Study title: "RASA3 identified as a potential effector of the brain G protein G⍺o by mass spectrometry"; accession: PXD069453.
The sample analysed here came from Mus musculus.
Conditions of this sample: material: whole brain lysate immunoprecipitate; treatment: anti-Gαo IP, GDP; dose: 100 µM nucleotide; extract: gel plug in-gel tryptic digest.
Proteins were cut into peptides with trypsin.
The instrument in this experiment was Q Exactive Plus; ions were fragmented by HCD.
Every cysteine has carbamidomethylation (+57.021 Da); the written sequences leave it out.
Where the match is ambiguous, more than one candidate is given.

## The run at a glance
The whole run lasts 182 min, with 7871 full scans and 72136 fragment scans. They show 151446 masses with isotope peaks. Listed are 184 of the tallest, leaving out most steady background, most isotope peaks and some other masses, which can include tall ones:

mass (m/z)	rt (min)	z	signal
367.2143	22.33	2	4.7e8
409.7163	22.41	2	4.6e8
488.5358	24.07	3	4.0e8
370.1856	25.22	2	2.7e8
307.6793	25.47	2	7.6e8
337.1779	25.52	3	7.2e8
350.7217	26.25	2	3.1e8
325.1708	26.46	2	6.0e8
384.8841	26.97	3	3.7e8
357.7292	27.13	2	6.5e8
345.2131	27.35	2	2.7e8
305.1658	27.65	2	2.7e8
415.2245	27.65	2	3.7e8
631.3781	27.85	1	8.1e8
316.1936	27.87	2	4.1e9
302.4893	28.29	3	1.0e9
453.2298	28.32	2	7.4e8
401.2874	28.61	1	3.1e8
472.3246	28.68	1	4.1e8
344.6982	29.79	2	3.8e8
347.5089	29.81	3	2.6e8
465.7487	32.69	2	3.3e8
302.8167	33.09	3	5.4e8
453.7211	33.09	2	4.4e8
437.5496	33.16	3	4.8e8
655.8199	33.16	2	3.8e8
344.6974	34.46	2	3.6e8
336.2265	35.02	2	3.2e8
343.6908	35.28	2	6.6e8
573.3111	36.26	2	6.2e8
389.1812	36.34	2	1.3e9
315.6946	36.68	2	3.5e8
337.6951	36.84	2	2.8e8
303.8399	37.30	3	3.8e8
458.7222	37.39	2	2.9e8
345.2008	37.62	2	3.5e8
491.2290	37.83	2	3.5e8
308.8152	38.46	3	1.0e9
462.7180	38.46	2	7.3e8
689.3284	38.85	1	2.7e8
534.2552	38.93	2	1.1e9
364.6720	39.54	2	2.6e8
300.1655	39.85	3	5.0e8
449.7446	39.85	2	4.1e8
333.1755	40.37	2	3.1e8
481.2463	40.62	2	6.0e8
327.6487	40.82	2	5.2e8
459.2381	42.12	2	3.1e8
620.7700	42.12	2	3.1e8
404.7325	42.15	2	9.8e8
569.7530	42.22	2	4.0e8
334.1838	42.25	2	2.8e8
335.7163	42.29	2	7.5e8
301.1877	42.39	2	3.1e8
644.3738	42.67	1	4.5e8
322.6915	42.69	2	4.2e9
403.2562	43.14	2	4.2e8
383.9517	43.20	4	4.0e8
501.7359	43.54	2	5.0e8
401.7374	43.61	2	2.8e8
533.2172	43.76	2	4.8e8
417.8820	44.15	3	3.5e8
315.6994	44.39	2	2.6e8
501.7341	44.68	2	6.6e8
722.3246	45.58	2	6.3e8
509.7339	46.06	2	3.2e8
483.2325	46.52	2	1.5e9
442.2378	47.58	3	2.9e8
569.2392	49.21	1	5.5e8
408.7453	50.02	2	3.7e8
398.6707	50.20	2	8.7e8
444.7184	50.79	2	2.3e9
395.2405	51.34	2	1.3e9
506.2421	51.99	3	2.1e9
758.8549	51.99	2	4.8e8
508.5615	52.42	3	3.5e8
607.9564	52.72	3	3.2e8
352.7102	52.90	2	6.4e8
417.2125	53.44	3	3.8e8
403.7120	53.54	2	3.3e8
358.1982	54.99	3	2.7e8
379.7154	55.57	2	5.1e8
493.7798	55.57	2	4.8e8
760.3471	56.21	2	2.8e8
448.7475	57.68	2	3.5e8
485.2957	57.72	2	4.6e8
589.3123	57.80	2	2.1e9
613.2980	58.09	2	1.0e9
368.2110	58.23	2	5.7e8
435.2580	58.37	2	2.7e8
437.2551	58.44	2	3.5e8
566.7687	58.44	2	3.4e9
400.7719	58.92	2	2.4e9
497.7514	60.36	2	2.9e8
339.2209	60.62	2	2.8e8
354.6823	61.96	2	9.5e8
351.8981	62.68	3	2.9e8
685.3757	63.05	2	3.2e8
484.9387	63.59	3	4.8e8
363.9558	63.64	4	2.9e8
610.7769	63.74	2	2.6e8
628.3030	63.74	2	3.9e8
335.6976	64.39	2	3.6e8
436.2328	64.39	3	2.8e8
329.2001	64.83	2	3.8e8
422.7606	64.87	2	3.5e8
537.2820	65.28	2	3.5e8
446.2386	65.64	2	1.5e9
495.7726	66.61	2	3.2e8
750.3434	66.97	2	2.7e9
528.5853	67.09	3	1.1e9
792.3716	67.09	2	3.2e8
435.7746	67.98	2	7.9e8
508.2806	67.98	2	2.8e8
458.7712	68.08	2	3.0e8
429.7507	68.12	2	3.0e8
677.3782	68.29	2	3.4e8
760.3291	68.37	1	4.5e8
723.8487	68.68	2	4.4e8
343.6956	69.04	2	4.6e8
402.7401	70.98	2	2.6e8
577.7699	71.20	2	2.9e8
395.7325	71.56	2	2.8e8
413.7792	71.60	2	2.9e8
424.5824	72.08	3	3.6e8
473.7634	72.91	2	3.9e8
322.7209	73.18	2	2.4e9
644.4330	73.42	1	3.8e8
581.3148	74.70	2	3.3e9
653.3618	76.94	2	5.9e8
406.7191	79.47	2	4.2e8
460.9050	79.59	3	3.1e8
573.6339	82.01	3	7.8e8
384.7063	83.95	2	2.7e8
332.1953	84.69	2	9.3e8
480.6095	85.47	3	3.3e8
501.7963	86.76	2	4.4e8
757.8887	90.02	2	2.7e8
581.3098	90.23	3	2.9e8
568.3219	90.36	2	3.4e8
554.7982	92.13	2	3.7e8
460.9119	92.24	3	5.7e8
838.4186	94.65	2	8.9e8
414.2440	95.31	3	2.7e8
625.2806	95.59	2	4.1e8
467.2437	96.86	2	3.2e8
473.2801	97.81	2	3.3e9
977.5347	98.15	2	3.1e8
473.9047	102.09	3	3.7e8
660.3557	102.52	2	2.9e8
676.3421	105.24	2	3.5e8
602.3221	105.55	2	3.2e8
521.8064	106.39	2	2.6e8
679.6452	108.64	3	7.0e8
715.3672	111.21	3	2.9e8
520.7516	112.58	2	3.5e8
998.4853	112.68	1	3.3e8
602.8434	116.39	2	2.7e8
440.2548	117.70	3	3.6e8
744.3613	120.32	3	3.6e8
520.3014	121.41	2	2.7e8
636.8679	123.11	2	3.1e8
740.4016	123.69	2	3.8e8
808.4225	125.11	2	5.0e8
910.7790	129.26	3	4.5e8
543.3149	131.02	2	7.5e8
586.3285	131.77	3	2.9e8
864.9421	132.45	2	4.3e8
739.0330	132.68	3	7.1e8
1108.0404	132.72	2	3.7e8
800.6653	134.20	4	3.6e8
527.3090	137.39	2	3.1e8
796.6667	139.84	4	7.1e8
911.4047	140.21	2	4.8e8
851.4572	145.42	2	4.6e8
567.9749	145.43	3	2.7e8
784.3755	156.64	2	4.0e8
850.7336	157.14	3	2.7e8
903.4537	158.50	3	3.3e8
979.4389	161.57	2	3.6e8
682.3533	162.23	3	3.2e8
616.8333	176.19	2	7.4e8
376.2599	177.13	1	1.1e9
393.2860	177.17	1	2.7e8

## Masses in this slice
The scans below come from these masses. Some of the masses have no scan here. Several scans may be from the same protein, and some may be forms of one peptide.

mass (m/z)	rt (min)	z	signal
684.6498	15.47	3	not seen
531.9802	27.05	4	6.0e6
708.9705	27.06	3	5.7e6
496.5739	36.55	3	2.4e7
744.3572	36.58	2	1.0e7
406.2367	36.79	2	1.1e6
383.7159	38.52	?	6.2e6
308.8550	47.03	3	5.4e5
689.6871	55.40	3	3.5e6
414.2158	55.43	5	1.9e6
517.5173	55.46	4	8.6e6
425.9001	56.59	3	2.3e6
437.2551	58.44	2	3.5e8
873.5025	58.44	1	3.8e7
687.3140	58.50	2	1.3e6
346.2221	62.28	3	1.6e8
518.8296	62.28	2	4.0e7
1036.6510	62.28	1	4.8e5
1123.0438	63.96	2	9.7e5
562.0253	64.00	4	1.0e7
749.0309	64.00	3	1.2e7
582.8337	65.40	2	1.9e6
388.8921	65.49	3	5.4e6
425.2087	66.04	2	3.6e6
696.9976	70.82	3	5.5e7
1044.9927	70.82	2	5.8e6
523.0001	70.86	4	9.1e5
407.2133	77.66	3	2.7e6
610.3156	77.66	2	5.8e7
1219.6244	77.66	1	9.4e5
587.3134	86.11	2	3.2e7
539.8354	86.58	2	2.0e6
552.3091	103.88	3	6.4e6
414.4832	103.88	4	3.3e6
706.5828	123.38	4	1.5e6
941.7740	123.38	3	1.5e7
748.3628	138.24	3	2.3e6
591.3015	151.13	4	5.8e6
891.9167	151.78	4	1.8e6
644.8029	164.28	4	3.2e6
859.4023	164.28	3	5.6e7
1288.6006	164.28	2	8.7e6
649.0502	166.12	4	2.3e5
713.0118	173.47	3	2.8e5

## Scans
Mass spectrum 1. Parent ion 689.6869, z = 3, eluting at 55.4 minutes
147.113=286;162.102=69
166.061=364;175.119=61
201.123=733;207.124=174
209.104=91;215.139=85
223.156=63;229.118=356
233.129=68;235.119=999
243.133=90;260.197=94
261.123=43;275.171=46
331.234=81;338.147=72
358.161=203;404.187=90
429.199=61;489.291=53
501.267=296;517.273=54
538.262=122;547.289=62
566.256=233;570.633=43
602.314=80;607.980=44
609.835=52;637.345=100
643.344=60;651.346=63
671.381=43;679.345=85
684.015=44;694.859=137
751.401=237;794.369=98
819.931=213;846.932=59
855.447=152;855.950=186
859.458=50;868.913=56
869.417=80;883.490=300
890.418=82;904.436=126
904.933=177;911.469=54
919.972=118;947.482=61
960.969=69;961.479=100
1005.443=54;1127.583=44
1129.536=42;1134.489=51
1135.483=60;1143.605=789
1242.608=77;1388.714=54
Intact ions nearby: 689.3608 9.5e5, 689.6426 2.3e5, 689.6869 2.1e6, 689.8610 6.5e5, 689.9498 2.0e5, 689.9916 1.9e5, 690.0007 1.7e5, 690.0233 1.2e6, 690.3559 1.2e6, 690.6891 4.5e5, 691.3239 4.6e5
Possible sequences:
  DLEAHIDTANKNREEAIK - 99%
From: Myosin-9 (Myh9, Q8VDD5)
Fragment assignments: {"147.113": "y1 +K", "260.197": "y2 +I", "331.234": "y3 +A", "859.458": "y7", "637.345": "y11^2", "1388.714": "y12 +D", "694.859": "y12^2", "751.401": "y13^2 +I", "819.931": "y14^2 +H", "855.447": "y15^2 +A", "570.633": "y15^3", "919.972": "y16^2 +E", "229.118": "b2 +DL", "358.161": "b3 +E", "429.199": "b4 +A", "566.256": "b5 +H", "679.345": "b6 +I", "794.369": "b7 +D", "868.913": "b15^2", "904.436": "b16^2 +A", "960.969": "b17^2 +I", "846.932": "y15-NH3^2", "201.123": "a2", "538.262": "a5", "651.346": "a6", "684.015": "prec-NH3^3", "209.104": "AH internal", "215.139": "LE-CO internal", "243.133": "LE internal", "338.147": "EAH internal", "855.950": "y15^2 13C", "869.417": "b15^2 13C", "904.933": "b16^2 13C", "961.479": "b17^2 13C"}

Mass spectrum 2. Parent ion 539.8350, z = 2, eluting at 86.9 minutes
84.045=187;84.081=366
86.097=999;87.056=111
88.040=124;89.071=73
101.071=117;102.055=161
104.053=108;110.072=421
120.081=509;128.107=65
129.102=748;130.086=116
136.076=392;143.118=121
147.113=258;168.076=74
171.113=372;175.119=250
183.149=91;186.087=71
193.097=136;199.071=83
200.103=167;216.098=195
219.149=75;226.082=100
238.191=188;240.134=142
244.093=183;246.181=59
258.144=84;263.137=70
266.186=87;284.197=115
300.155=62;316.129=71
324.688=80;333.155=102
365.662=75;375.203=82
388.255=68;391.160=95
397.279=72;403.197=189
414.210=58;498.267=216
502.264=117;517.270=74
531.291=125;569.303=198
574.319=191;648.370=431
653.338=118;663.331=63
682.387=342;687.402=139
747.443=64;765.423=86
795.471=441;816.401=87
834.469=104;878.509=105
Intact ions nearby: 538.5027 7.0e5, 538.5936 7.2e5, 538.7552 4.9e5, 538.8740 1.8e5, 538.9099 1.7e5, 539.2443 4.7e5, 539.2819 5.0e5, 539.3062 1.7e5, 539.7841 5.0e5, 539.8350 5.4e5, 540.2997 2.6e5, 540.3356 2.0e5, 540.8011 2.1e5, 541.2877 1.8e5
Possible sequences:
  [Acetyl]-IKIIAPPER - 75%
  IK[Acetyl]IIAPPER - 10%
From: Actin, cytoplasmic 1 (Actb, P60710) (or a close relative)
Fragment assignments for the first candidate: {"175.119": "y1 +R", "498.267": "y4 +PPE", "569.303": "y5 +A", "682.387": "y6 +I", "795.471": "y7 +I", "284.197": "b2 +[Acetyl]-IK", "397.279": "b3 +I", "388.255": "b7^2", "266.186": "b2-H2O", "128.107": "a1", "84.045": "immonium E-H2O", "84.081": "immonium K-NH3", "86.097": "immonium L/I", "102.055": "immonium E"}

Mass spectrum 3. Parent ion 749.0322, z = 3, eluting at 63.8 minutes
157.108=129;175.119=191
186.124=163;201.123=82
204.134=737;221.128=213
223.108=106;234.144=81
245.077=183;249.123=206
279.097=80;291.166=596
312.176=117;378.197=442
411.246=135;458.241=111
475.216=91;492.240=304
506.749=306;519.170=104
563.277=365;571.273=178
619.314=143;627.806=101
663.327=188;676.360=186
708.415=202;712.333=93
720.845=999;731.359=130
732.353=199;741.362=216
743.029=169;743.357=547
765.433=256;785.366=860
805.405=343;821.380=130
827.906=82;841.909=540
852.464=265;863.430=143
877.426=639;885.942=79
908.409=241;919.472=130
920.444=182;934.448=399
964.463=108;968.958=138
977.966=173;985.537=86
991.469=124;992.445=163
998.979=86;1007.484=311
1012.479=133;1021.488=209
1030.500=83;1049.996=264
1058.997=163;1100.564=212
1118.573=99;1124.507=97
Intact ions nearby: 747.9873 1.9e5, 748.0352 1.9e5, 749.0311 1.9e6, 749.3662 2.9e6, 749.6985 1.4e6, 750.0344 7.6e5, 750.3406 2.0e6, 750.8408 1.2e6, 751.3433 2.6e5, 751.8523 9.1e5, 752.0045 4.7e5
Possible sequences:
  RQAQQERDELADEIANSSGK - 99%
From: Myosin-9 (Myh9, Q8VDD5)
Fragment assignments: {"204.134": "y2 +GK", "291.166": "y3 +S", "378.197": "y4 +S", "492.240": "y5 +N", "563.277": "y6 +A", "676.360": "y7 +I", "805.405": "y8 +E", "991.469": "y10 +AD", "741.362": "b6", "1012.479": "b8 +RD", "506.749": "b8^2", "571.273": "b9^2 +E", "627.806": "b10^2 +L", "663.327": "b11^2 +A", "720.845": "b12^2 +D", "785.366": "b13^2 +E", "841.909": "b14^2 +I", "877.426": "b15^2 +A", "934.448": "b16^2 +N", "977.966": "b17^2 +S", "1021.488": "b18^2 +S", "1049.996": "b19^2 +G", "186.124": "y2-H2O", "475.216": "y5-NH3", "1124.507": "b9-NH3", "712.333": "b12-NH3^2", "968.958": "b17-H2O^2", "743.029": "prec-H2O^3", "743.357": "prec-NH3^3", "245.077": "DE internal"}

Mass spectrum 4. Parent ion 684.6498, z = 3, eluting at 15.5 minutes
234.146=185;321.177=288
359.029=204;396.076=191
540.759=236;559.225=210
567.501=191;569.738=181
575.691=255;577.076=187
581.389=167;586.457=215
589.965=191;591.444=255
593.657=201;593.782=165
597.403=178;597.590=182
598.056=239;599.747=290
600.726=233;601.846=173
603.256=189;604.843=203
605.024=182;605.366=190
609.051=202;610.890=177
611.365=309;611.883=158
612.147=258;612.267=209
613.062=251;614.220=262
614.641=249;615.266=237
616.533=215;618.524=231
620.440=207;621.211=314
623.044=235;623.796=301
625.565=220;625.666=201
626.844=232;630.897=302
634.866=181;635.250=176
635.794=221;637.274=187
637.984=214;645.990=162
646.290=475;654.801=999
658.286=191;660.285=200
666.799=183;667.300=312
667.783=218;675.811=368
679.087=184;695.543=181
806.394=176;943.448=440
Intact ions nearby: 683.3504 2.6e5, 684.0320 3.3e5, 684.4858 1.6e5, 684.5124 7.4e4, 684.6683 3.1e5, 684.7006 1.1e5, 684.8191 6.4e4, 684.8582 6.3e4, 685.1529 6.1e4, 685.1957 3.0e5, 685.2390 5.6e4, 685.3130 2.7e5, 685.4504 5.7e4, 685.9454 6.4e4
Possible sequences:
  GAVGNCVTTM[Oxidation]VHNHYASSK selected as M+3 - 45%
From: Centrosomal protein of 131 kDa (Cep131, Q62036), if the peptide is right
Fragment assignments: {"234.146": "y2 +SK", "321.177": "y3 +S", "806.394": "y7", "943.448": "y8 +H", "559.225": "b6", "658.286": "b7 +V", "637.274": "y11-NH3^2"}

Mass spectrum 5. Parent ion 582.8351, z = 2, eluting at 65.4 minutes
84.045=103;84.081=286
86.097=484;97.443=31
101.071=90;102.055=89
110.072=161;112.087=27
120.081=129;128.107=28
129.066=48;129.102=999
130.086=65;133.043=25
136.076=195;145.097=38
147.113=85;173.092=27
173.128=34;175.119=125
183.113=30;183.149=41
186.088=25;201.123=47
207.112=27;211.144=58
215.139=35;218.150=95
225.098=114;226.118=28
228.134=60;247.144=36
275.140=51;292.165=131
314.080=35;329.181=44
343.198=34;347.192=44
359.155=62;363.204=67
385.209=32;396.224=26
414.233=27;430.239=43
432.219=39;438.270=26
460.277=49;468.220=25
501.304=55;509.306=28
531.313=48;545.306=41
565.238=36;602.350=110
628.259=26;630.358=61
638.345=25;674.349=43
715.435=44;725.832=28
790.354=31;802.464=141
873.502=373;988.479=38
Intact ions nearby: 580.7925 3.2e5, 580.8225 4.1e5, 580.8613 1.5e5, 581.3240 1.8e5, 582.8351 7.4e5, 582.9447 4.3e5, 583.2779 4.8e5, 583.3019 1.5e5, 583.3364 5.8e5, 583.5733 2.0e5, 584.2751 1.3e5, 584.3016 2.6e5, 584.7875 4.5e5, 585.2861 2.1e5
Possible sequences:
  YKASIAALEAK - 99%
From: Myosin-9 (Myh9, Q8VDD5)
Fragment assignments: {"147.113": "y1 +K", "218.150": "y2 +A", "347.192": "y3 +E", "460.277": "y4 +L", "531.313": "y5 +A", "602.350": "y6 +A", "715.435": "y7 +I", "802.464": "y8 +S", "873.502": "y9 +A", "501.304": "y10^2 +K", "292.165": "b2 +YK", "363.204": "b3 +A", "129.102": "y1-H2O", "130.086": "y1-NH3", "201.123": "y2-NH3", "329.181": "y3-H2O", "275.140": "b2-NH3", "432.219": "b4-H2O", "545.306": "b5-H2O", "343.198": "ASIA internal", "385.209": "AALE internal", "84.045": "immonium E-H2O", "84.081": "immonium K-NH3", "86.097": "immonium L/I", "102.055": "immonium E", "136.076": "immonium Y"}

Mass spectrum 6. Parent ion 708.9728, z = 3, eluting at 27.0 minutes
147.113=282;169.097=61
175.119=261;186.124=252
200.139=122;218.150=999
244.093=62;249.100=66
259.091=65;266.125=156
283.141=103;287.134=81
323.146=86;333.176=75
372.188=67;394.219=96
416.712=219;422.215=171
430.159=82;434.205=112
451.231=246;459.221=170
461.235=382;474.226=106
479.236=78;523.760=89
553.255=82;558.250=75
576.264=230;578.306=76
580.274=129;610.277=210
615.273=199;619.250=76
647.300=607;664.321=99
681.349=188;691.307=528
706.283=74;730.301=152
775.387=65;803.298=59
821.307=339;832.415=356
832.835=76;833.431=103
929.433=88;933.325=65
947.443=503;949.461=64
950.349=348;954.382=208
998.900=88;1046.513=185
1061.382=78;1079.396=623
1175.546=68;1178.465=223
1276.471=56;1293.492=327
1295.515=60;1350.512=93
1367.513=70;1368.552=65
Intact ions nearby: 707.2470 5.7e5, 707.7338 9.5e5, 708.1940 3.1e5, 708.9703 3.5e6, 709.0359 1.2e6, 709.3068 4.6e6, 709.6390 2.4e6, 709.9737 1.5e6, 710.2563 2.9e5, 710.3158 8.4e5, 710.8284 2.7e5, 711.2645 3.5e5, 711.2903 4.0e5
Possible sequences:
  KGTGDCSDEEVDGKADGADAK - 99%
From: Myosin-9 (Myh9, Q8VDD5)
Fragment assignments: {"147.113": "y1 +K", "218.150": "y2 +A", "333.176": "y3 +D", "461.235": "y5 +GA", "576.264": "y6 +D", "647.300": "y7 +A", "832.415": "y9 +GK", "416.712": "y9^2", "947.443": "y10 +D", "474.226": "y10^2", "1046.513": "y11 +V", "523.760": "y11^2", "1175.546": "y12 +E", "998.900": "y20^2", "186.124": "b2 +KG", "459.221": "b5 +TGD", "619.250": "b6 +C", "706.283": "b7 +S", "821.307": "b8 +D", "950.349": "b9 +E", "1079.396": "b10 +E", "1178.465": "b11 +V", "1293.492": "b12 +D", "1350.512": "b13 +G", "832.835": "b16^2 +KAD", "954.382": "b19^2 +GAD", "200.139": "y2-H2O", "558.250": "y6-H2O", "929.433": "y10-H2O", "169.097": "b2-NH3", "803.298": "b8-H2O", "933.325": "b9-NH3", "1061.382": "b10-H2O", "1276.471": "b12-NH3", "244.093": "ADG internal", "259.091": "EE internal", "372.188": "DGKA internal"}

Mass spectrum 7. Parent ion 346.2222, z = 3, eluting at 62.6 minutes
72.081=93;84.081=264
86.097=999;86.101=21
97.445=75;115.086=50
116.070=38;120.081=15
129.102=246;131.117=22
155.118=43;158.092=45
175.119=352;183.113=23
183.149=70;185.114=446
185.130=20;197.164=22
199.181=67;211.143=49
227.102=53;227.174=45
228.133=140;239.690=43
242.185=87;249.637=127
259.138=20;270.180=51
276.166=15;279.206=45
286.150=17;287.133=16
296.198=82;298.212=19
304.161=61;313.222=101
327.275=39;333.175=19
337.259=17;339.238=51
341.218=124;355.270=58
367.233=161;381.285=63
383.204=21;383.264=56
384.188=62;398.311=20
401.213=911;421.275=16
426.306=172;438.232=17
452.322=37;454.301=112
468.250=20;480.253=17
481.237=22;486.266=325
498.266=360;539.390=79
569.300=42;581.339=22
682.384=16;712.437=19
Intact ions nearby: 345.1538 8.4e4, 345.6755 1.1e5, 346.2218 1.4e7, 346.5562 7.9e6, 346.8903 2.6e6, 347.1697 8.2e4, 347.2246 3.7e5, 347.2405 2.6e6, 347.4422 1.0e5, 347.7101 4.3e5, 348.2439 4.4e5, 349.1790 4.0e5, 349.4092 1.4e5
Possible sequences:
  IKIIAPPER - 99%
From: Actin, cytoplasmic 1 (Actb, P60710) (or a close relative)
Fragment assignments: {"175.119": "y1 +R", "304.161": "y2 +E", "401.213": "y3 +P", "498.266": "y4 +P", "249.637": "y4^2", "569.300": "y5 +A", "682.384": "y6 +I", "228.133": "y6^3", "242.185": "b2 +IK", "355.270": "b3 +I", "539.390": "b5 +IA", "158.092": "y1-NH3", "286.150": "y2-H2O", "287.133": "y2-NH3", "383.204": "y3-H2O", "384.188": "y3-NH3", "480.253": "y4-H2O", "481.237": "y4-NH3", "337.259": "b3-H2O", "327.275": "a3", "199.181": "II-CO internal", "227.102": "PE internal", "227.174": "II internal", "298.212": "IIA internal", "426.306": "KIIA internal", "84.081": "immonium K-NH3", "86.097": "immonium L/I"}

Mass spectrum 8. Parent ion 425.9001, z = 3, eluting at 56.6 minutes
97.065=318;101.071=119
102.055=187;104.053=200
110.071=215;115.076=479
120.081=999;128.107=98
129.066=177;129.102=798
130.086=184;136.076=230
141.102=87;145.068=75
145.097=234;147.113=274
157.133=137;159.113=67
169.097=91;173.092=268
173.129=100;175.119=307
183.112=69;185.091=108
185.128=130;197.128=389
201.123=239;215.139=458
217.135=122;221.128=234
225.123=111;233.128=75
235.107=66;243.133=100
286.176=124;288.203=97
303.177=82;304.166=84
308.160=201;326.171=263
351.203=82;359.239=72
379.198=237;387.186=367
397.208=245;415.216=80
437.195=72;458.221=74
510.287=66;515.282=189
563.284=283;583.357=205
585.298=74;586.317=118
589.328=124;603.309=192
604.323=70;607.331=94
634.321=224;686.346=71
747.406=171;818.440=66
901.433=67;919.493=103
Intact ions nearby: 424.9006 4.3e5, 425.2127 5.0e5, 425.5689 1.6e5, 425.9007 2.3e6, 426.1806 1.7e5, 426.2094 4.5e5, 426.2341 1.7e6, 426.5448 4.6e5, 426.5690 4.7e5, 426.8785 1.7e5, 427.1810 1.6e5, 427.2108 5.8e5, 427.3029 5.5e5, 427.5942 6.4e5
Possible sequences:
  KEVTALAPSTMK - 90%
From: a variant or close relative of Actin, cytoplasmic 1 (Actb, P60710)
Fragment assignments: {"147.113": "y1 +K", "379.198": "y3 +TM", "563.284": "y5 +PS", "634.321": "y6 +A", "747.406": "y7 +L", "818.440": "y8 +A", "919.493": "y9 +T", "129.102": "y1-H2O", "130.086": "y1-NH3", "102.055": "immonium E", "104.053": "immonium M"}

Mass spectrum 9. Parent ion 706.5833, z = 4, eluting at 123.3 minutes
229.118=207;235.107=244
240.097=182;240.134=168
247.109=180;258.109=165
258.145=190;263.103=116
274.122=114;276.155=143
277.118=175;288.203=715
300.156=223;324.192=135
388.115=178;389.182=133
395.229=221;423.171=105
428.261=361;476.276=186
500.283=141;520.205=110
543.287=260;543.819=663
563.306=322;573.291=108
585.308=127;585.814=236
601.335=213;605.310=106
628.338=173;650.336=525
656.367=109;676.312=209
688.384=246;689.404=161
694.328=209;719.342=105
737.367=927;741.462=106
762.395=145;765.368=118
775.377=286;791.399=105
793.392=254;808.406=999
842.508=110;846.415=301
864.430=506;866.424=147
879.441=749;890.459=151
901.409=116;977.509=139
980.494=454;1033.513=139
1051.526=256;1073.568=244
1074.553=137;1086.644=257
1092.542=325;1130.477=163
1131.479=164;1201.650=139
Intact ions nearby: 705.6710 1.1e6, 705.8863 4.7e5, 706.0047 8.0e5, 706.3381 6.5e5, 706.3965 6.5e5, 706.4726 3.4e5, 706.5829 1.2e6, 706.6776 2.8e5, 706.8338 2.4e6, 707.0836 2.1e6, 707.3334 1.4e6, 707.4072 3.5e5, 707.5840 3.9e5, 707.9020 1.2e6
Possible sequences:
  EKLCYVALDFEQEM[Oxidation]ATAASSSSLEK - 99%
From: Actin, cytoplasmic 1 (Actb, P60710) (or a close relative)
Fragment assignments: {"276.155": "y2 +EK", "476.276": "y4 +SL", "563.306": "y5 +S", "650.336": "y6 +S", "737.367": "y7 +S", "808.406": "y8 +A", "879.441": "y9 +A", "980.494": "y10 +T", "1051.526": "y11 +A", "258.145": "b2 +EK", "694.328": "b5 +LCY", "793.392": "b6 +V", "864.430": "b7 +A", "977.509": "b8 +L", "1092.542": "b9 +D", "1033.513": "y11-H2O", "240.134": "b2-H2O", "676.312": "b5-H2O", "775.377": "b6-H2O", "846.415": "b7-H2O", "229.118": "LD internal", "235.107": "DF-CO internal", "240.097": "EQ-H2O internal", "258.109": "EQ internal", "263.103": "DF internal", "274.122": "LC internal", "277.118": "FE internal", "300.156": "ALD internal", "423.171": "CYV internal", "520.205": "DFEQ internal"}

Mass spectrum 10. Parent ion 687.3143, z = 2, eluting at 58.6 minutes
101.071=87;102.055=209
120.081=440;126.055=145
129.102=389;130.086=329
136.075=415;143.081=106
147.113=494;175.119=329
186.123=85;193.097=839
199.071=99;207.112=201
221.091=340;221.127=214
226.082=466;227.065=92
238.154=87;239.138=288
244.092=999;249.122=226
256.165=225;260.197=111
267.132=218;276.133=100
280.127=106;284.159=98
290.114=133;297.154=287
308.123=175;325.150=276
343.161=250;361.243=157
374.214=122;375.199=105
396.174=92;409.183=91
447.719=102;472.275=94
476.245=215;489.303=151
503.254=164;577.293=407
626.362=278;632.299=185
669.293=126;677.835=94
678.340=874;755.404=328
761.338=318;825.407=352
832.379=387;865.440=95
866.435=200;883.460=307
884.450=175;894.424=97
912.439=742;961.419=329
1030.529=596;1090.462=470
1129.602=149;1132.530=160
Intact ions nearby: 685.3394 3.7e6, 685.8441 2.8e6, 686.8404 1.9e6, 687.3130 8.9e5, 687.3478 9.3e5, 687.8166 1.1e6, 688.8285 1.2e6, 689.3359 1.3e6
Possible sequences:
  [Acetyl]-QLEEAEEEAQR - 45%
From: Myosin-9 (Myh9, Q8VDD5), if the peptide is right
Fragment assignments: {"175.119": "y1 +R", "374.214": "y3 +AQ", "503.254": "y4 +E", "632.299": "y5 +E", "761.338": "y6 +E", "832.379": "y7 +A", "961.419": "y8 +E", "1090.462": "y9 +E", "284.159": "b2 +[Acetyl]-QL", "267.132": "b2-NH3", "396.174": "b3-NH3", "143.081": "a1", "256.165": "a2", "101.071": "immonium Q", "102.055": "immonium E"}

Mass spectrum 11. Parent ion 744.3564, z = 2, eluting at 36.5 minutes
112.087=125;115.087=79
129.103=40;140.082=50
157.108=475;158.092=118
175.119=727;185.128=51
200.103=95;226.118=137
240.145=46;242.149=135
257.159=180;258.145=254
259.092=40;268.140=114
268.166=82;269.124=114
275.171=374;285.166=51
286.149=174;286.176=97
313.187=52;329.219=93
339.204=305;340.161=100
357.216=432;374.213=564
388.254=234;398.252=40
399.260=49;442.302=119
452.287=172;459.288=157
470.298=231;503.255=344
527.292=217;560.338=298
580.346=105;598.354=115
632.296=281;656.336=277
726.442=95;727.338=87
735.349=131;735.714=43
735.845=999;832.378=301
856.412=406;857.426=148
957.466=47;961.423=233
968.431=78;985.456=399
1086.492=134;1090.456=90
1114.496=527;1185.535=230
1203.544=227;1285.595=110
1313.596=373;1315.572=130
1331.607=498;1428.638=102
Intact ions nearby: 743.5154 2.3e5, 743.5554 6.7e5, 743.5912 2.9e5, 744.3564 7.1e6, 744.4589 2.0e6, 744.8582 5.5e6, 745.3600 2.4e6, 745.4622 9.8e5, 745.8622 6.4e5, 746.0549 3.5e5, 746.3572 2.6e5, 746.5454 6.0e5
Possible sequences:
  RQLEEAEEEAQR - 99%
From: Myosin-9 (Myh9, Q8VDD5)
Fragment assignments: {"175.119": "y1 +R", "374.213": "y3 +AQ", "503.255": "y4 +E", "632.296": "y5 +E", "832.378": "y7 +AE", "961.423": "y8 +E", "1090.456": "y9 +E", "1203.544": "y10 +L", "1331.607": "y11 +Q", "285.166": "b2 +RQ", "398.252": "b3 +L", "527.292": "b4 +E", "656.336": "b5 +E", "856.412": "b7 +AE", "985.456": "b8 +E", "1114.496": "b9 +E", "1185.535": "b10 +A", "1313.596": "b11 +Q", "157.108": "y1-H2O", "158.092": "y1-NH3", "286.149": "y2-NH3", "268.140": "b2-NH3", "968.431": "b8-NH3", "957.466": "a8", "1285.595": "a11", "735.349": "prec-H2O^2", "735.845": "prec-NH3^2", "200.103": "AQ internal", "242.149": "QL internal", "259.092": "EE internal", "112.087": "immonium R-NH3"}

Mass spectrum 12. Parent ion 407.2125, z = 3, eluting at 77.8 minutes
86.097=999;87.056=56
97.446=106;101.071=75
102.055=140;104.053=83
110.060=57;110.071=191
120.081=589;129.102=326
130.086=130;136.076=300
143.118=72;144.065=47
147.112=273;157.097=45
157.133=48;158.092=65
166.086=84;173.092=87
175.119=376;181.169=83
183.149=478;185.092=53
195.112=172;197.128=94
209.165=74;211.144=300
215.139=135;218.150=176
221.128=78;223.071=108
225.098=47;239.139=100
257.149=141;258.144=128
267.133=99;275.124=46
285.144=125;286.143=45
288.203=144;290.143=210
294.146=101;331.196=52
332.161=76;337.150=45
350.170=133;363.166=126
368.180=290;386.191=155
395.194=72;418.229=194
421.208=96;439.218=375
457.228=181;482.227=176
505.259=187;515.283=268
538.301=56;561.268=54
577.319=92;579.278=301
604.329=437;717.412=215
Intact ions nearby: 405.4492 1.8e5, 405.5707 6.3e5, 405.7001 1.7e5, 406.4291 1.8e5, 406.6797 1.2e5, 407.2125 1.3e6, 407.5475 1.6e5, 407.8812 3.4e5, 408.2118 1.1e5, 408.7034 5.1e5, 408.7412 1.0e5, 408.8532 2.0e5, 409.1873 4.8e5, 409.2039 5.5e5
Possible sequences:
  [Acetyl]-EITALAPSTM[Oxidation]K - 85%
From: Actin, cytoplasmic 1 (Actb, P60710) (or a close relative)
Fragment assignments: {"147.112": "y1 +K", "294.146": "y2 +M[Oxidation]", "395.194": "y3 +T", "482.227": "y4 +S", "579.278": "y5 +P", "290.143": "y5^2", "285.144": "b2 +[Acetyl]-EI", "386.191": "b3 +T", "457.228": "b4 +A", "129.102": "y1-H2O", "130.086": "y1-NH3", "331.196": "y3-CH4SO", "418.229": "y4-CH4SO", "515.283": "y5-CH4SO", "561.268": "y5-H2O", "258.144": "y5-CH4SO^2", "267.133": "b2-H2O", "368.180": "b3-H2O", "439.218": "b4-H2O", "144.065": "a1", "257.149": "a2", "86.097": "immonium L/I", "102.055": "immonium E", "104.053": "immonium M"}

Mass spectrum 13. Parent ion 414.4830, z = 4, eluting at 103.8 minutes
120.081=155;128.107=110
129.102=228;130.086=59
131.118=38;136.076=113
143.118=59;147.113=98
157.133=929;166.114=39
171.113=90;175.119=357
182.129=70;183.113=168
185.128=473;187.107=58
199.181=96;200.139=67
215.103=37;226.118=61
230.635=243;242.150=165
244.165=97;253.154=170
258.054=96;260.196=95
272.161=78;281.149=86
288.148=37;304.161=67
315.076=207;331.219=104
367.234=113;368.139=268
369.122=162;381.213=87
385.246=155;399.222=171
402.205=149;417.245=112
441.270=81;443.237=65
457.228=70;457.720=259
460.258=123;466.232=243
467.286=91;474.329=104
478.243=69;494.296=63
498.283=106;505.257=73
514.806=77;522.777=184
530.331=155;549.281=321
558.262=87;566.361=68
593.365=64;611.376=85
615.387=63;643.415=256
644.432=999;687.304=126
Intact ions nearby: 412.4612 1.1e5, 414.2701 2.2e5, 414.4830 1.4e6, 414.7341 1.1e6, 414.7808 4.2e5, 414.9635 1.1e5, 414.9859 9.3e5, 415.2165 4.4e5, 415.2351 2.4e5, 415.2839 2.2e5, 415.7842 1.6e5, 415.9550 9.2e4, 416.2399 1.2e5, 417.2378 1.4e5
Possible sequences:
  [Acetyl]-LKDVLLQVEDERR - 90%
From: Myosin-9 (Myh9, Q8VDD5)
Fragment assignments: {"175.119": "y1 +R", "331.219": "y2 +R", "166.114": "y2^2", "460.258": "y3 +E", "230.635": "y3^2", "288.148": "y4^2 +D", "402.205": "y6^2 +VE", "466.232": "y7^2 +Q", "522.777": "y8^2 +L", "399.222": "b3 +[Acetyl]-LKD", "611.376": "b5 +VL", "443.237": "y3-NH3", "558.262": "y4-NH3", "687.304": "y5-NH3", "457.228": "y7-H2O^2", "457.720": "y7-NH3^2", "381.213": "b3-H2O", "593.365": "b5-H2O", "467.286": "b8-H2O^2", "128.107": "a1", "441.270": "DVLL internal"}

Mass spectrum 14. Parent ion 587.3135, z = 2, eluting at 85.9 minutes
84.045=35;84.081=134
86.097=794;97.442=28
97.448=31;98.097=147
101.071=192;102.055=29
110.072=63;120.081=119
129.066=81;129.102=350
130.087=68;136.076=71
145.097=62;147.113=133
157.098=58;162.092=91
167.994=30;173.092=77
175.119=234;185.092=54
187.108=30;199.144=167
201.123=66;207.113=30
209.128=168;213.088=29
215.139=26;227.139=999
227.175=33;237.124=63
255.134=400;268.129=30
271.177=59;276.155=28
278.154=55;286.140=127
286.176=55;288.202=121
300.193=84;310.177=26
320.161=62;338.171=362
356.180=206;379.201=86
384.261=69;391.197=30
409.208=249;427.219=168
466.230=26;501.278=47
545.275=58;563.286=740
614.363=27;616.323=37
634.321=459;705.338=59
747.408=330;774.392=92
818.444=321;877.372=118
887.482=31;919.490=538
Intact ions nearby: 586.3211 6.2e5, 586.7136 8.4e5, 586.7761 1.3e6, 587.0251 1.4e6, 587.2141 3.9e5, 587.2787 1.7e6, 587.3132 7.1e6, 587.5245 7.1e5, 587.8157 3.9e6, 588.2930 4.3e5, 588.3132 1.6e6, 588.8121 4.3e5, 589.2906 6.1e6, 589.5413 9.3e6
Compared with scan 8, the neutral mass is about 102.07 Da lighter. Recurring here: scan 8's y1, y3, y5, y6, y7, y8 and y9.
Possible sequences:
  [Delta:H(2)C(2)]-EVTALAPSTMK - 85%
From: a variant or close relative of Actin, cytoplasmic 1 (Actb, P60710)
Fragment assignments: {"147.113": "y1 +K", "278.154": "y2 +M", "379.201": "y3 +T", "466.230": "y4 +S", "563.286": "y5 +P", "634.321": "y6 +A", "747.408": "y7 +L", "818.444": "y8 +A", "919.490": "y9 +T", "255.134": "b2 +[Delta:H(2)C(2)]-EV", "356.180": "b3 +T", "427.219": "b4 +A", "129.102": "y1-H2O", "130.087": "y1-NH3", "545.275": "y5-H2O", "237.124": "b2-H2O", "338.171": "b3-H2O", "409.208": "b4-H2O", "227.139": "a2", "145.097": "TA-CO internal", "157.098": "PS-CO internal", "173.092": "TA internal", "185.092": "PS internal", "201.123": "VT internal", "268.129": "PST-H2O internal", "286.140": "PST internal", "286.176": "TAL internal", "84.045": "immonium E-H2O", "84.081": "immonium K-NH3", "86.097": "immonium L/I", "102.055": "immonium E"}

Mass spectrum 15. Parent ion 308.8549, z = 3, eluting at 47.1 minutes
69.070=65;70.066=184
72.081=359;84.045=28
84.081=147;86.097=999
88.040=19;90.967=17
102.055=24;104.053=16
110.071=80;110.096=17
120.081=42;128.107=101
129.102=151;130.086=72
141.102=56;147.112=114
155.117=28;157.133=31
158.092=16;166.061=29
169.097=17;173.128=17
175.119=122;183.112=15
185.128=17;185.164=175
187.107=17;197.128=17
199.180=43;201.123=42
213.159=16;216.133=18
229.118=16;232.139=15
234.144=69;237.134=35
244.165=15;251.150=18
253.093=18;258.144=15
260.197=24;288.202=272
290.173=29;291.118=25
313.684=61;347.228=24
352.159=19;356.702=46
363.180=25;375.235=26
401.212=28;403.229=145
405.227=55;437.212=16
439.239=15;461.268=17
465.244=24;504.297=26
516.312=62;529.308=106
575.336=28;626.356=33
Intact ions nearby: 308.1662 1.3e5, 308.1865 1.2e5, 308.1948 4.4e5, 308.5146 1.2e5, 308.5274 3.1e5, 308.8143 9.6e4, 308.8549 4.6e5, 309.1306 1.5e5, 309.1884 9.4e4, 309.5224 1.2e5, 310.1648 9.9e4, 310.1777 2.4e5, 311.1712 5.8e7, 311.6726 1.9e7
Possible sequences:
  IVHDLISK - 99%
From: MMS19 nucleotide excision repair protein homolog (Mms19, Q9D071)
Fragment assignments: {"147.112": "y1 +K", "234.144": "y2 +S", "347.228": "y3 +I", "575.336": "y5 +DL", "356.702": "y6^2 +H", "213.159": "b2 +IV", "465.244": "b4 +HD", "129.102": "y1-H2O", "130.086": "y1-NH3", "216.133": "y2-H2O", "185.164": "a2", "173.128": "IS-CO internal", "183.112": "IS-H2O internal", "201.123": "IS internal", "229.118": "DL internal", "237.134": "VH internal", "253.093": "HD internal", "352.159": "VHD internal", "72.081": "immonium V", "84.081": "immonium K-NH3", "86.097": "immonium L/I", "88.040": "immonium D", "110.071": "immonium H"}

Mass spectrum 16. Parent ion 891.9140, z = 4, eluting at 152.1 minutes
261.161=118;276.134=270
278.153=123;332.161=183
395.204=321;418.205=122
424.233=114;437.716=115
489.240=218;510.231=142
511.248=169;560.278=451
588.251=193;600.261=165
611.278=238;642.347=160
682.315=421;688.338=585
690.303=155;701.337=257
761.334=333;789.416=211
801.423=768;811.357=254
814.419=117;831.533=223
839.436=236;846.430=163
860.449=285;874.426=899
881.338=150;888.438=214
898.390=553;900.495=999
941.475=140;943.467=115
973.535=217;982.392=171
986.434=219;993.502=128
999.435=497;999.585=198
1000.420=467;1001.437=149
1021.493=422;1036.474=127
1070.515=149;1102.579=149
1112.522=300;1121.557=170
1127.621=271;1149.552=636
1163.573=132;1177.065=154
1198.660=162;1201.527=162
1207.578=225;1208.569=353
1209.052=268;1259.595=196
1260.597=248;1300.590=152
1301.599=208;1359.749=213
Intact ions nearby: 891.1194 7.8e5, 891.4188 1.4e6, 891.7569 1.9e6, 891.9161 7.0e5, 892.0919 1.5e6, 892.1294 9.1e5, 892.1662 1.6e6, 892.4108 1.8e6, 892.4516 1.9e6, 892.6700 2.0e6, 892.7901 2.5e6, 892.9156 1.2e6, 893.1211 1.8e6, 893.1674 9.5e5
Possible sequences:
  FRCPEALFQPSFLGM[Oxidation]E[Methyl]SCGIHETTFNSIMK - 35%
From: Actin, cytoplasmic 1 (Actb, P60710) (or a close relative), if the peptide is right
Fragment assignments: {"278.153": "y2 +MK", "941.475": "y8", "1070.515": "y9 +E", "1207.578": "y10 +H", "986.434": "y17^2", "690.303": "b5", "761.334": "b6 +A", "874.426": "b7 +L", "437.716": "b7^2", "1021.493": "b8 +F", "511.248": "b8^2", "1149.552": "b9 +Q", "846.430": "a7", "993.502": "a8", "1121.557": "a9", "332.161": "PSF internal"}

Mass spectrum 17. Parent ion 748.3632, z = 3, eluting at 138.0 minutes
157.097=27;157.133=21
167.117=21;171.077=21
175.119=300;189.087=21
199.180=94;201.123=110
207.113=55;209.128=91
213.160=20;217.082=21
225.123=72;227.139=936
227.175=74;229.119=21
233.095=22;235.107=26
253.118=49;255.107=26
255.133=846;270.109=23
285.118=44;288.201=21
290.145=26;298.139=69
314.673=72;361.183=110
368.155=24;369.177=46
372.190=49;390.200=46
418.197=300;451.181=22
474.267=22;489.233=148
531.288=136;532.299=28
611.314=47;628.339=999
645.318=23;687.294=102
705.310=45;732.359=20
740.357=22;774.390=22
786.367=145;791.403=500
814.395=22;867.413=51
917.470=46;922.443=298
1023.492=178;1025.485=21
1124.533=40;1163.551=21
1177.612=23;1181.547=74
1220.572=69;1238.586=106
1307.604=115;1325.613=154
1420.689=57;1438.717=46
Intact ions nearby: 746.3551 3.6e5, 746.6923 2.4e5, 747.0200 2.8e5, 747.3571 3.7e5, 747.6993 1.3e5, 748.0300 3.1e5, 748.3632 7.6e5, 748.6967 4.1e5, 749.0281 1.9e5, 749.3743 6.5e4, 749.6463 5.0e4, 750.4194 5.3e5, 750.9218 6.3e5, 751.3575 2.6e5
Possible sequences:
  DLYANT[Formyl]VLSGGTTMYPGIADR - 40%
  DLYANT[Formyl]VLSGGTTMYPGLADR - 40%
  [Formyl]-DLYANTVLSGGTTMYPGIADR - 5%
From: Actin, cytoplasmic 1 (Actb, P60710) (or a close relative)
Fragment assignments for the first candidate: {"175.119": "y1 +R", "290.145": "y2 +D", "361.183": "y3 +A", "474.267": "y4 +I", "531.288": "y5 +G", "628.339": "y6 +P", "314.673": "y6^2", "791.403": "y7 +Y", "922.443": "y8 +M", "1023.492": "y9 +T", "1124.533": "y10 +T", "1238.586": "y12 +GG", "1325.613": "y13 +S", "229.119": "b2 +DL", "1220.572": "b12", "611.314": "y6-NH3", "1163.551": "y11-H2O", "1307.604": "y13-H2O", "1420.689": "y14-H2O", "201.123": "a2", "207.113": "YA-CO internal", "213.160": "VL internal", "233.095": "TM internal", "235.107": "YA internal"}

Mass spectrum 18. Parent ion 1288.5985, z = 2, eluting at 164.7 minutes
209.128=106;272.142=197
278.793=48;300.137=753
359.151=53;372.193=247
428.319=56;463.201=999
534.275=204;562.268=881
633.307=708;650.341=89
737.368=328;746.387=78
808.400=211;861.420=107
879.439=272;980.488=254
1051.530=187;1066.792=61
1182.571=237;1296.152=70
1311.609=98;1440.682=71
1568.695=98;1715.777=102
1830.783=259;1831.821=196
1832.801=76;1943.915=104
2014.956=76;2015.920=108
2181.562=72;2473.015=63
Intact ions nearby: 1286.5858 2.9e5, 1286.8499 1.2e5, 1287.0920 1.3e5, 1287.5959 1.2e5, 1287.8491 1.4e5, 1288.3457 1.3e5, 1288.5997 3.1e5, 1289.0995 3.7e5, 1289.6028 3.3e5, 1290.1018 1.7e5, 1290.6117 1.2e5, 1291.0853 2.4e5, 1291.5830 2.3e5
Compared with scan 9, the neutral mass is about 247.12 Da lighter. Shared peaks include scan 9's y6, y7, y8, y9, y10 and y11.
Possible sequences:
  [Delta:H(2)C(2)]-LCYVALDFEQEMATAASSSSLEK - 90%
From: Actin, cytoplasmic 1 (Actb, P60710) (or a close relative)
Fragment assignments: {"650.341": "y6", "737.368": "y7 +S", "808.400": "y8 +A", "879.439": "y9 +A", "980.488": "y10 +T", "1051.530": "y11 +A", "1182.571": "y12 +M", "1311.609": "y13 +E", "1568.695": "y15 +EQ", "1715.777": "y16 +F", "1830.783": "y17 +D", "1943.915": "y18 +L", "2014.956": "y19 +A", "300.137": "b2 +[Delta:H(2)C(2)]-LC", "463.201": "b3 +Y", "562.268": "b4 +V", "633.307": "b5 +A", "746.387": "b6 +L", "861.420": "b7 +D", "272.142": "a2", "534.275": "a4"}

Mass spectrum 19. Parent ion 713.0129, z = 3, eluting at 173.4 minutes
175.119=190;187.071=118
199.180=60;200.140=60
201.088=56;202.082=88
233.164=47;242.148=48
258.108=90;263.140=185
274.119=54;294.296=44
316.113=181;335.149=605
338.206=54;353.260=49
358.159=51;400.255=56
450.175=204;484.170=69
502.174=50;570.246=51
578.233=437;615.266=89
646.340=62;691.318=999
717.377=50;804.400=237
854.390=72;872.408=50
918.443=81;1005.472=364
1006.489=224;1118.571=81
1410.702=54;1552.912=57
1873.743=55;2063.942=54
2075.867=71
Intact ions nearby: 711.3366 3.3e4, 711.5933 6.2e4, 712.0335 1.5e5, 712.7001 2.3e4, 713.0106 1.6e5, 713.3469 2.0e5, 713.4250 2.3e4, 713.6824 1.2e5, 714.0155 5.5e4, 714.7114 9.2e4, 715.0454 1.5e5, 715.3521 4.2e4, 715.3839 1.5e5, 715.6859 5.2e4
Possible sequences:
  ADAEDLLGSFLSNILQDCR - 99%
From: MMS19 nucleotide excision repair protein homolog (Mms19, Q9D071)
Fragment assignments: {"175.119": "y1 +R", "335.149": "y2 +C", "450.175": "y3 +D", "578.233": "y4 +Q", "691.318": "y5 +L", "804.400": "y6 +I", "918.443": "y7 +N", "1005.472": "y8 +S", "1118.571": "y9 +L", "187.071": "b2 +AD", "258.108": "b3 +A", "502.174": "b5 +ED", "615.266": "b6 +L", "872.408": "b9 +LGS", "484.170": "b5-H2O", "854.390": "b9-H2O", "201.088": "AE internal", "202.082": "SN internal", "242.148": "LQ internal", "316.113": "DAE internal", "358.159": "EDL internal"}

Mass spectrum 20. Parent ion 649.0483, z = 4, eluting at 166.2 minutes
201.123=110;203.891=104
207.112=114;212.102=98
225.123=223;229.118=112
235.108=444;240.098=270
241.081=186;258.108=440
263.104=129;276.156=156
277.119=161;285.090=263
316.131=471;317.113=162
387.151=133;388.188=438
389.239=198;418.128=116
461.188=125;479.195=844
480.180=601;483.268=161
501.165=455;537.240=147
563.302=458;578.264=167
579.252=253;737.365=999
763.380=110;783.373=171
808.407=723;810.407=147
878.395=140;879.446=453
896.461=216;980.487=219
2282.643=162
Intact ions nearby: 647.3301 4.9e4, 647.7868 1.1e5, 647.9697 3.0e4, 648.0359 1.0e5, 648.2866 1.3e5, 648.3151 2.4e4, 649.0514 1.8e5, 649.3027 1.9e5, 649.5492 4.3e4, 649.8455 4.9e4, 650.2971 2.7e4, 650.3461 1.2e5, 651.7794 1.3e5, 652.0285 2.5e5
Possible sequences: unidentified

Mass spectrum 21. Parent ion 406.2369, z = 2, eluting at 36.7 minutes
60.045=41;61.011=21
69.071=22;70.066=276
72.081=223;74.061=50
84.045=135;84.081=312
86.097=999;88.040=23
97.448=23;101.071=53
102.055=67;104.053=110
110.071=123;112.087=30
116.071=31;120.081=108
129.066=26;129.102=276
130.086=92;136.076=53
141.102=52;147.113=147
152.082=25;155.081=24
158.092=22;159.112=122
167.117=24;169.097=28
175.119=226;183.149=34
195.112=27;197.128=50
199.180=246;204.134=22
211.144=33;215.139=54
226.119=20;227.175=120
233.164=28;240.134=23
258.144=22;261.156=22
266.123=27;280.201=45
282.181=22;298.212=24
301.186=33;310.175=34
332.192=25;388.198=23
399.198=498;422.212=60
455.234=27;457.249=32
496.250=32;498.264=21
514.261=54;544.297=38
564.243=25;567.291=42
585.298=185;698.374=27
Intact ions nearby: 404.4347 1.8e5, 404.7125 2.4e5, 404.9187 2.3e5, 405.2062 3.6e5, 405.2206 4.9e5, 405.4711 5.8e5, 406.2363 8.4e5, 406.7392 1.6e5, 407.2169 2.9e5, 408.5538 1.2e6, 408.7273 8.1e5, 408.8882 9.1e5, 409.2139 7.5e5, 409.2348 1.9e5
Possible sequences:
  IIAPP[Oxidation]ER - 25%
  IIAP[Oxidation]PER - 20%
From: Actin, cytoplasmic 1 (Actb, P60710) (or a close relative), if the peptide is right
Fragment assignments for the first candidate: {"175.119": "y1 +R", "514.261": "y4 +PP[Oxidation]E", "585.298": "y5 +A", "227.175": "b2 +II", "298.212": "b3 +A", "158.092": "y1-NH3", "399.198": "y3-H2O", "496.250": "y4-H2O", "567.291": "y5-H2O", "280.201": "b3-H2O", "199.180": "a2", "141.102": "AP-CO internal", "169.097": "AP internal", "282.181": "IAP internal", "70.066": "immonium P", "84.045": "immonium E-H2O", "86.097": "immonium L/I", "102.055": "immonium E", "112.087": "immonium R-NH3"}

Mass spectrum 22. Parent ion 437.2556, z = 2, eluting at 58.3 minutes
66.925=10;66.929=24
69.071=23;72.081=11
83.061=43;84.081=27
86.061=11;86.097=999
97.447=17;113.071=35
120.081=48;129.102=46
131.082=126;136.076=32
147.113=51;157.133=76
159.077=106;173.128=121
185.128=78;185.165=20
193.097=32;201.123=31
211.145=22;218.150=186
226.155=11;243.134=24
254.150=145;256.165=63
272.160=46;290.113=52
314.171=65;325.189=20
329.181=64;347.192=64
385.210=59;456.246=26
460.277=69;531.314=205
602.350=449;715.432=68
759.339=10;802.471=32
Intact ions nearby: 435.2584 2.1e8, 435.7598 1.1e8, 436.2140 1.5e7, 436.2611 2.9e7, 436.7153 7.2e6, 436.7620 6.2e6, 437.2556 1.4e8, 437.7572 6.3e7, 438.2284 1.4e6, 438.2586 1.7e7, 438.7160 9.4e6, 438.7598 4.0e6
Against scan 5, the neutral mass is about 291.16 Da lighter. Recurring here: scan 5's y1, y2, y3, y4, y5, y6, y7 and y8.
Possible sequences:
  ASIAALEAK - 99%
From: Myosin-9 (Myh9, Q8VDD5)
Fragment assignments: {"147.113": "y1 +K", "218.150": "y2 +A", "347.192": "y3 +E", "460.277": "y4 +L", "531.314": "y5 +A", "602.350": "y6 +A", "715.432": "y7 +I", "802.471": "y8 +S", "159.077": "b2 +AS", "272.160": "b3 +I", "129.102": "y1-H2O", "201.123": "y2-NH3", "329.181": "y3-H2O", "254.150": "b3-H2O", "325.189": "b4-H2O", "131.082": "a2", "157.133": "IA-CO internal", "185.128": "IA internal", "243.134": "LE internal", "256.165": "IAA internal", "314.171": "ALE internal", "385.210": "AALE internal", "84.081": "immonium K-NH3", "86.097": "immonium L/I"}

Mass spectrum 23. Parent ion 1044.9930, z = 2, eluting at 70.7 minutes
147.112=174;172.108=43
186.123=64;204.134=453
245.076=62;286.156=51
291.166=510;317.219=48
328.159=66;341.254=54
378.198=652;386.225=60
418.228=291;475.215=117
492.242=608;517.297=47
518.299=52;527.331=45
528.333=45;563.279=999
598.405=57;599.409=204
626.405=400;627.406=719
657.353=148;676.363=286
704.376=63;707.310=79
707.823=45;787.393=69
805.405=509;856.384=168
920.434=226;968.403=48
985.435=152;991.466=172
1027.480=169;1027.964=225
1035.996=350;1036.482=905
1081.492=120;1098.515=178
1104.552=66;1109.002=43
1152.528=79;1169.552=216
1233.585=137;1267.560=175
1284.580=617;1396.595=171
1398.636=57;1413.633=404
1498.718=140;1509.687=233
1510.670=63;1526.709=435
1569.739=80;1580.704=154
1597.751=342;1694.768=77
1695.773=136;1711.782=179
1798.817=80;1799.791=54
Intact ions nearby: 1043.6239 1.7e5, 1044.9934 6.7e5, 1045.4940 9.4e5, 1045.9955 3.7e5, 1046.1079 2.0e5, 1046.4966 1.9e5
Relative to scan 3, this peptide measures about 156.10 Da lighter. Recurring here: that scan's y2, y3, y4, y5, y6, y7, y8 and y10. Shifted by that mass, divided by the ion's charge: that scan's b8 to 856.384 (b7 here), b13^2 to 707.310 (b12^2 here).
Possible sequences:
  QAQQERDELADEIANSSGK - 99%
From: Myosin-9 (Myh9, Q8VDD5)
Fragment assignments: {"147.112": "y1 +K", "204.134": "y2 +G", "291.166": "y3 +S", "378.198": "y4 +S", "492.242": "y5 +N", "563.279": "y6 +A", "676.363": "y7 +I", "805.405": "y8 +E", "920.434": "y9 +D", "991.466": "y10 +A", "1104.552": "y11 +L", "1233.585": "y12 +E", "328.159": "b3 +QAQ", "856.384": "b7", "985.435": "b8 +E", "1098.515": "b9 +L", "1169.552": "b10 +A", "1284.580": "b11 +D", "1413.633": "b12 +E", "707.310": "b12^2", "1526.709": "b13 +I", "1597.751": "b14 +A", "1711.782": "b15 +N", "1798.817": "b16 +S", "186.123": "y2-H2O", "475.215": "y5-NH3", "787.393": "y8-H2O", "968.403": "b8-NH3", "1081.492": "b9-NH3", "1152.528": "b10-NH3", "1267.560": "b11-NH3", "1396.595": "b12-NH3", "1509.687": "b13-NH3", "1580.704": "b14-NH3", "1694.768": "b15-NH3", "172.108": "a2", "1498.718": "a13", "1569.739": "a14", "1035.996": "prec-H2O^2", "1036.482": "prec-NH3^2", "245.076": "DE internal", "1695.773": "b15-NH3 13C"}

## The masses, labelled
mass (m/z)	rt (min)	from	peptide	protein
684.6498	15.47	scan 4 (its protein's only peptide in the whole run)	GAVGNCVTTM[Oxidation]VHNHYASSK selected as M+3 (only a guess)	Cep131, if the peptide is right (rests on one peptide)
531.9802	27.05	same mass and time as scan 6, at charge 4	KGTGDCSDEEVDGKADGADAK	Myh9
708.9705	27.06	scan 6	KGTGDCSDEEVDGKADGADAK	Myh9
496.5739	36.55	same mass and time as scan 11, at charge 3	RQLEEAEEEAQR	Myh9
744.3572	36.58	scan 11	RQLEEAEEEAQR	Myh9
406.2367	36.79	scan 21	IIAPP[Oxidation]ER (only a guess)	Actb (or a close relative), if the peptide is right
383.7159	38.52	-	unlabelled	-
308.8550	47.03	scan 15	IVHDLISK	Mms19
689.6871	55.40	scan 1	DLEAHIDTANKNREEAIK	Myh9
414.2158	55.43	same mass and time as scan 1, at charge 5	DLEAHIDTANKNREEAIK	Myh9
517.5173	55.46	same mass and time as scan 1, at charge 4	DLEAHIDTANKNREEAIK	Myh9
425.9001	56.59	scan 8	KEVTALAPSTMK	a variant or close relative of Actb
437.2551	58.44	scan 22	ASIAALEAK	Myh9
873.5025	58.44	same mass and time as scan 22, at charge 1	ASIAALEAK	Myh9
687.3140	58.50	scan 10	[Acetyl]-QLEEAEEEAQR (only a guess)	Myh9, if the peptide is right
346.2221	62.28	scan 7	IKIIAPPER	Actb (or a close relative)
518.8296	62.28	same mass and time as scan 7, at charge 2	IKIIAPPER	Actb (or a close relative)
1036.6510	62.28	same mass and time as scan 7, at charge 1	IKIIAPPER	Actb (or a close relative)
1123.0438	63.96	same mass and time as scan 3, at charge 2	RQAQQERDELADEIANSSGK	Myh9
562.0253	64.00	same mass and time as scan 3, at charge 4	RQAQQERDELADEIANSSGK	Myh9
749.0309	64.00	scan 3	RQAQQERDELADEIANSSGK	Myh9
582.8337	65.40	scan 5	YKASIAALEAK	Myh9
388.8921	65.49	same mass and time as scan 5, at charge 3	YKASIAALEAK	Myh9
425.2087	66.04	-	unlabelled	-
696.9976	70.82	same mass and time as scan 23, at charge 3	QAQQERDELADEIANSSGK	Myh9
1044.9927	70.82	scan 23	QAQQERDELADEIANSSGK	Myh9
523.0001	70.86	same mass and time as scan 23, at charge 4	QAQQERDELADEIANSSGK	Myh9
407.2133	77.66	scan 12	[Acetyl]-EITALAPSTM[Oxidation]K	Actb (or a close relative)
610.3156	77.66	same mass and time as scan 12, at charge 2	[Acetyl]-EITALAPSTM[Oxidation]K	Actb (or a close relative)
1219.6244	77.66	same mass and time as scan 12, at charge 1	[Acetyl]-EITALAPSTM[Oxidation]K	Actb (or a close relative)
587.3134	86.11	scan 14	[Delta:H(2)C(2)]-EVTALAPSTMK	a variant or close relative of Actb
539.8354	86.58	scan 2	[Acetyl]-IKIIAPPER (site uncertain)	Actb (or a close relative)
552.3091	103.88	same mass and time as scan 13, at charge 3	[Acetyl]-LKDVLLQVEDERR	Myh9
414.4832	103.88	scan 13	[Acetyl]-LKDVLLQVEDERR	Myh9
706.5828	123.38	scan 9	EKLCYVALDFEQEM[Oxidation]ATAASSSSLEK	Actb (or a close relative)
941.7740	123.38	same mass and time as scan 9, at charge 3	EKLCYVALDFEQEM[Oxidation]ATAASSSSLEK	Actb (or a close relative)
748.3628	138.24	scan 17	DLYANT[Formyl]VLSGGTTMYPGIADR (site uncertain)	Actb (or a close relative)
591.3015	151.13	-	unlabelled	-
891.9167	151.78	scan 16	FRCPEALFQPSFLGM[Oxidation]E[Methyl]SCGIHETTFNSIMK (only a guess)	Actb (or a close relative), if the peptide is right
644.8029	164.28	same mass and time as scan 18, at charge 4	[Delta:H(2)C(2)]-LCYVALDFEQEMATAASSSSLEK	Actb (or a close relative)
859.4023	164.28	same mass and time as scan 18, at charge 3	[Delta:H(2)C(2)]-LCYVALDFEQEMATAASSSSLEK	Actb (or a close relative)
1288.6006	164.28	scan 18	[Delta:H(2)C(2)]-LCYVALDFEQEMATAASSSSLEK	Actb (or a close relative)
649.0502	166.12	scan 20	unlabelled	-
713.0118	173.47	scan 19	ADAEDLLGSFLSNILQDCR	Mms19

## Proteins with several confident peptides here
- Scans 1, 3, 5, 6, 11, 13, 22 and 23: 8 peptides of Myosin-9 (Myh9, Q8VDD5). These scans cover residues 1621-1638, 1697-1716, 1805-1815, 1844-1856, 1877-1888 and 1937-1957 of its 1960 residues. Scan 10 may belong here too.
- Scans 2, 7, 8, 9, 12, 14, 17 and 18: 7 peptides of Actin, cytoplasmic 1 (Actb, P60710) or of its close relatives. Scans 16 and 21 may belong here too.
- Scans 15 and 19: 2 peptides of MMS19 nucleotide excision repair protein homolog (Mms19, Q9D071). These scans cover residues 197-204 and 340-358 of its 1031 residues.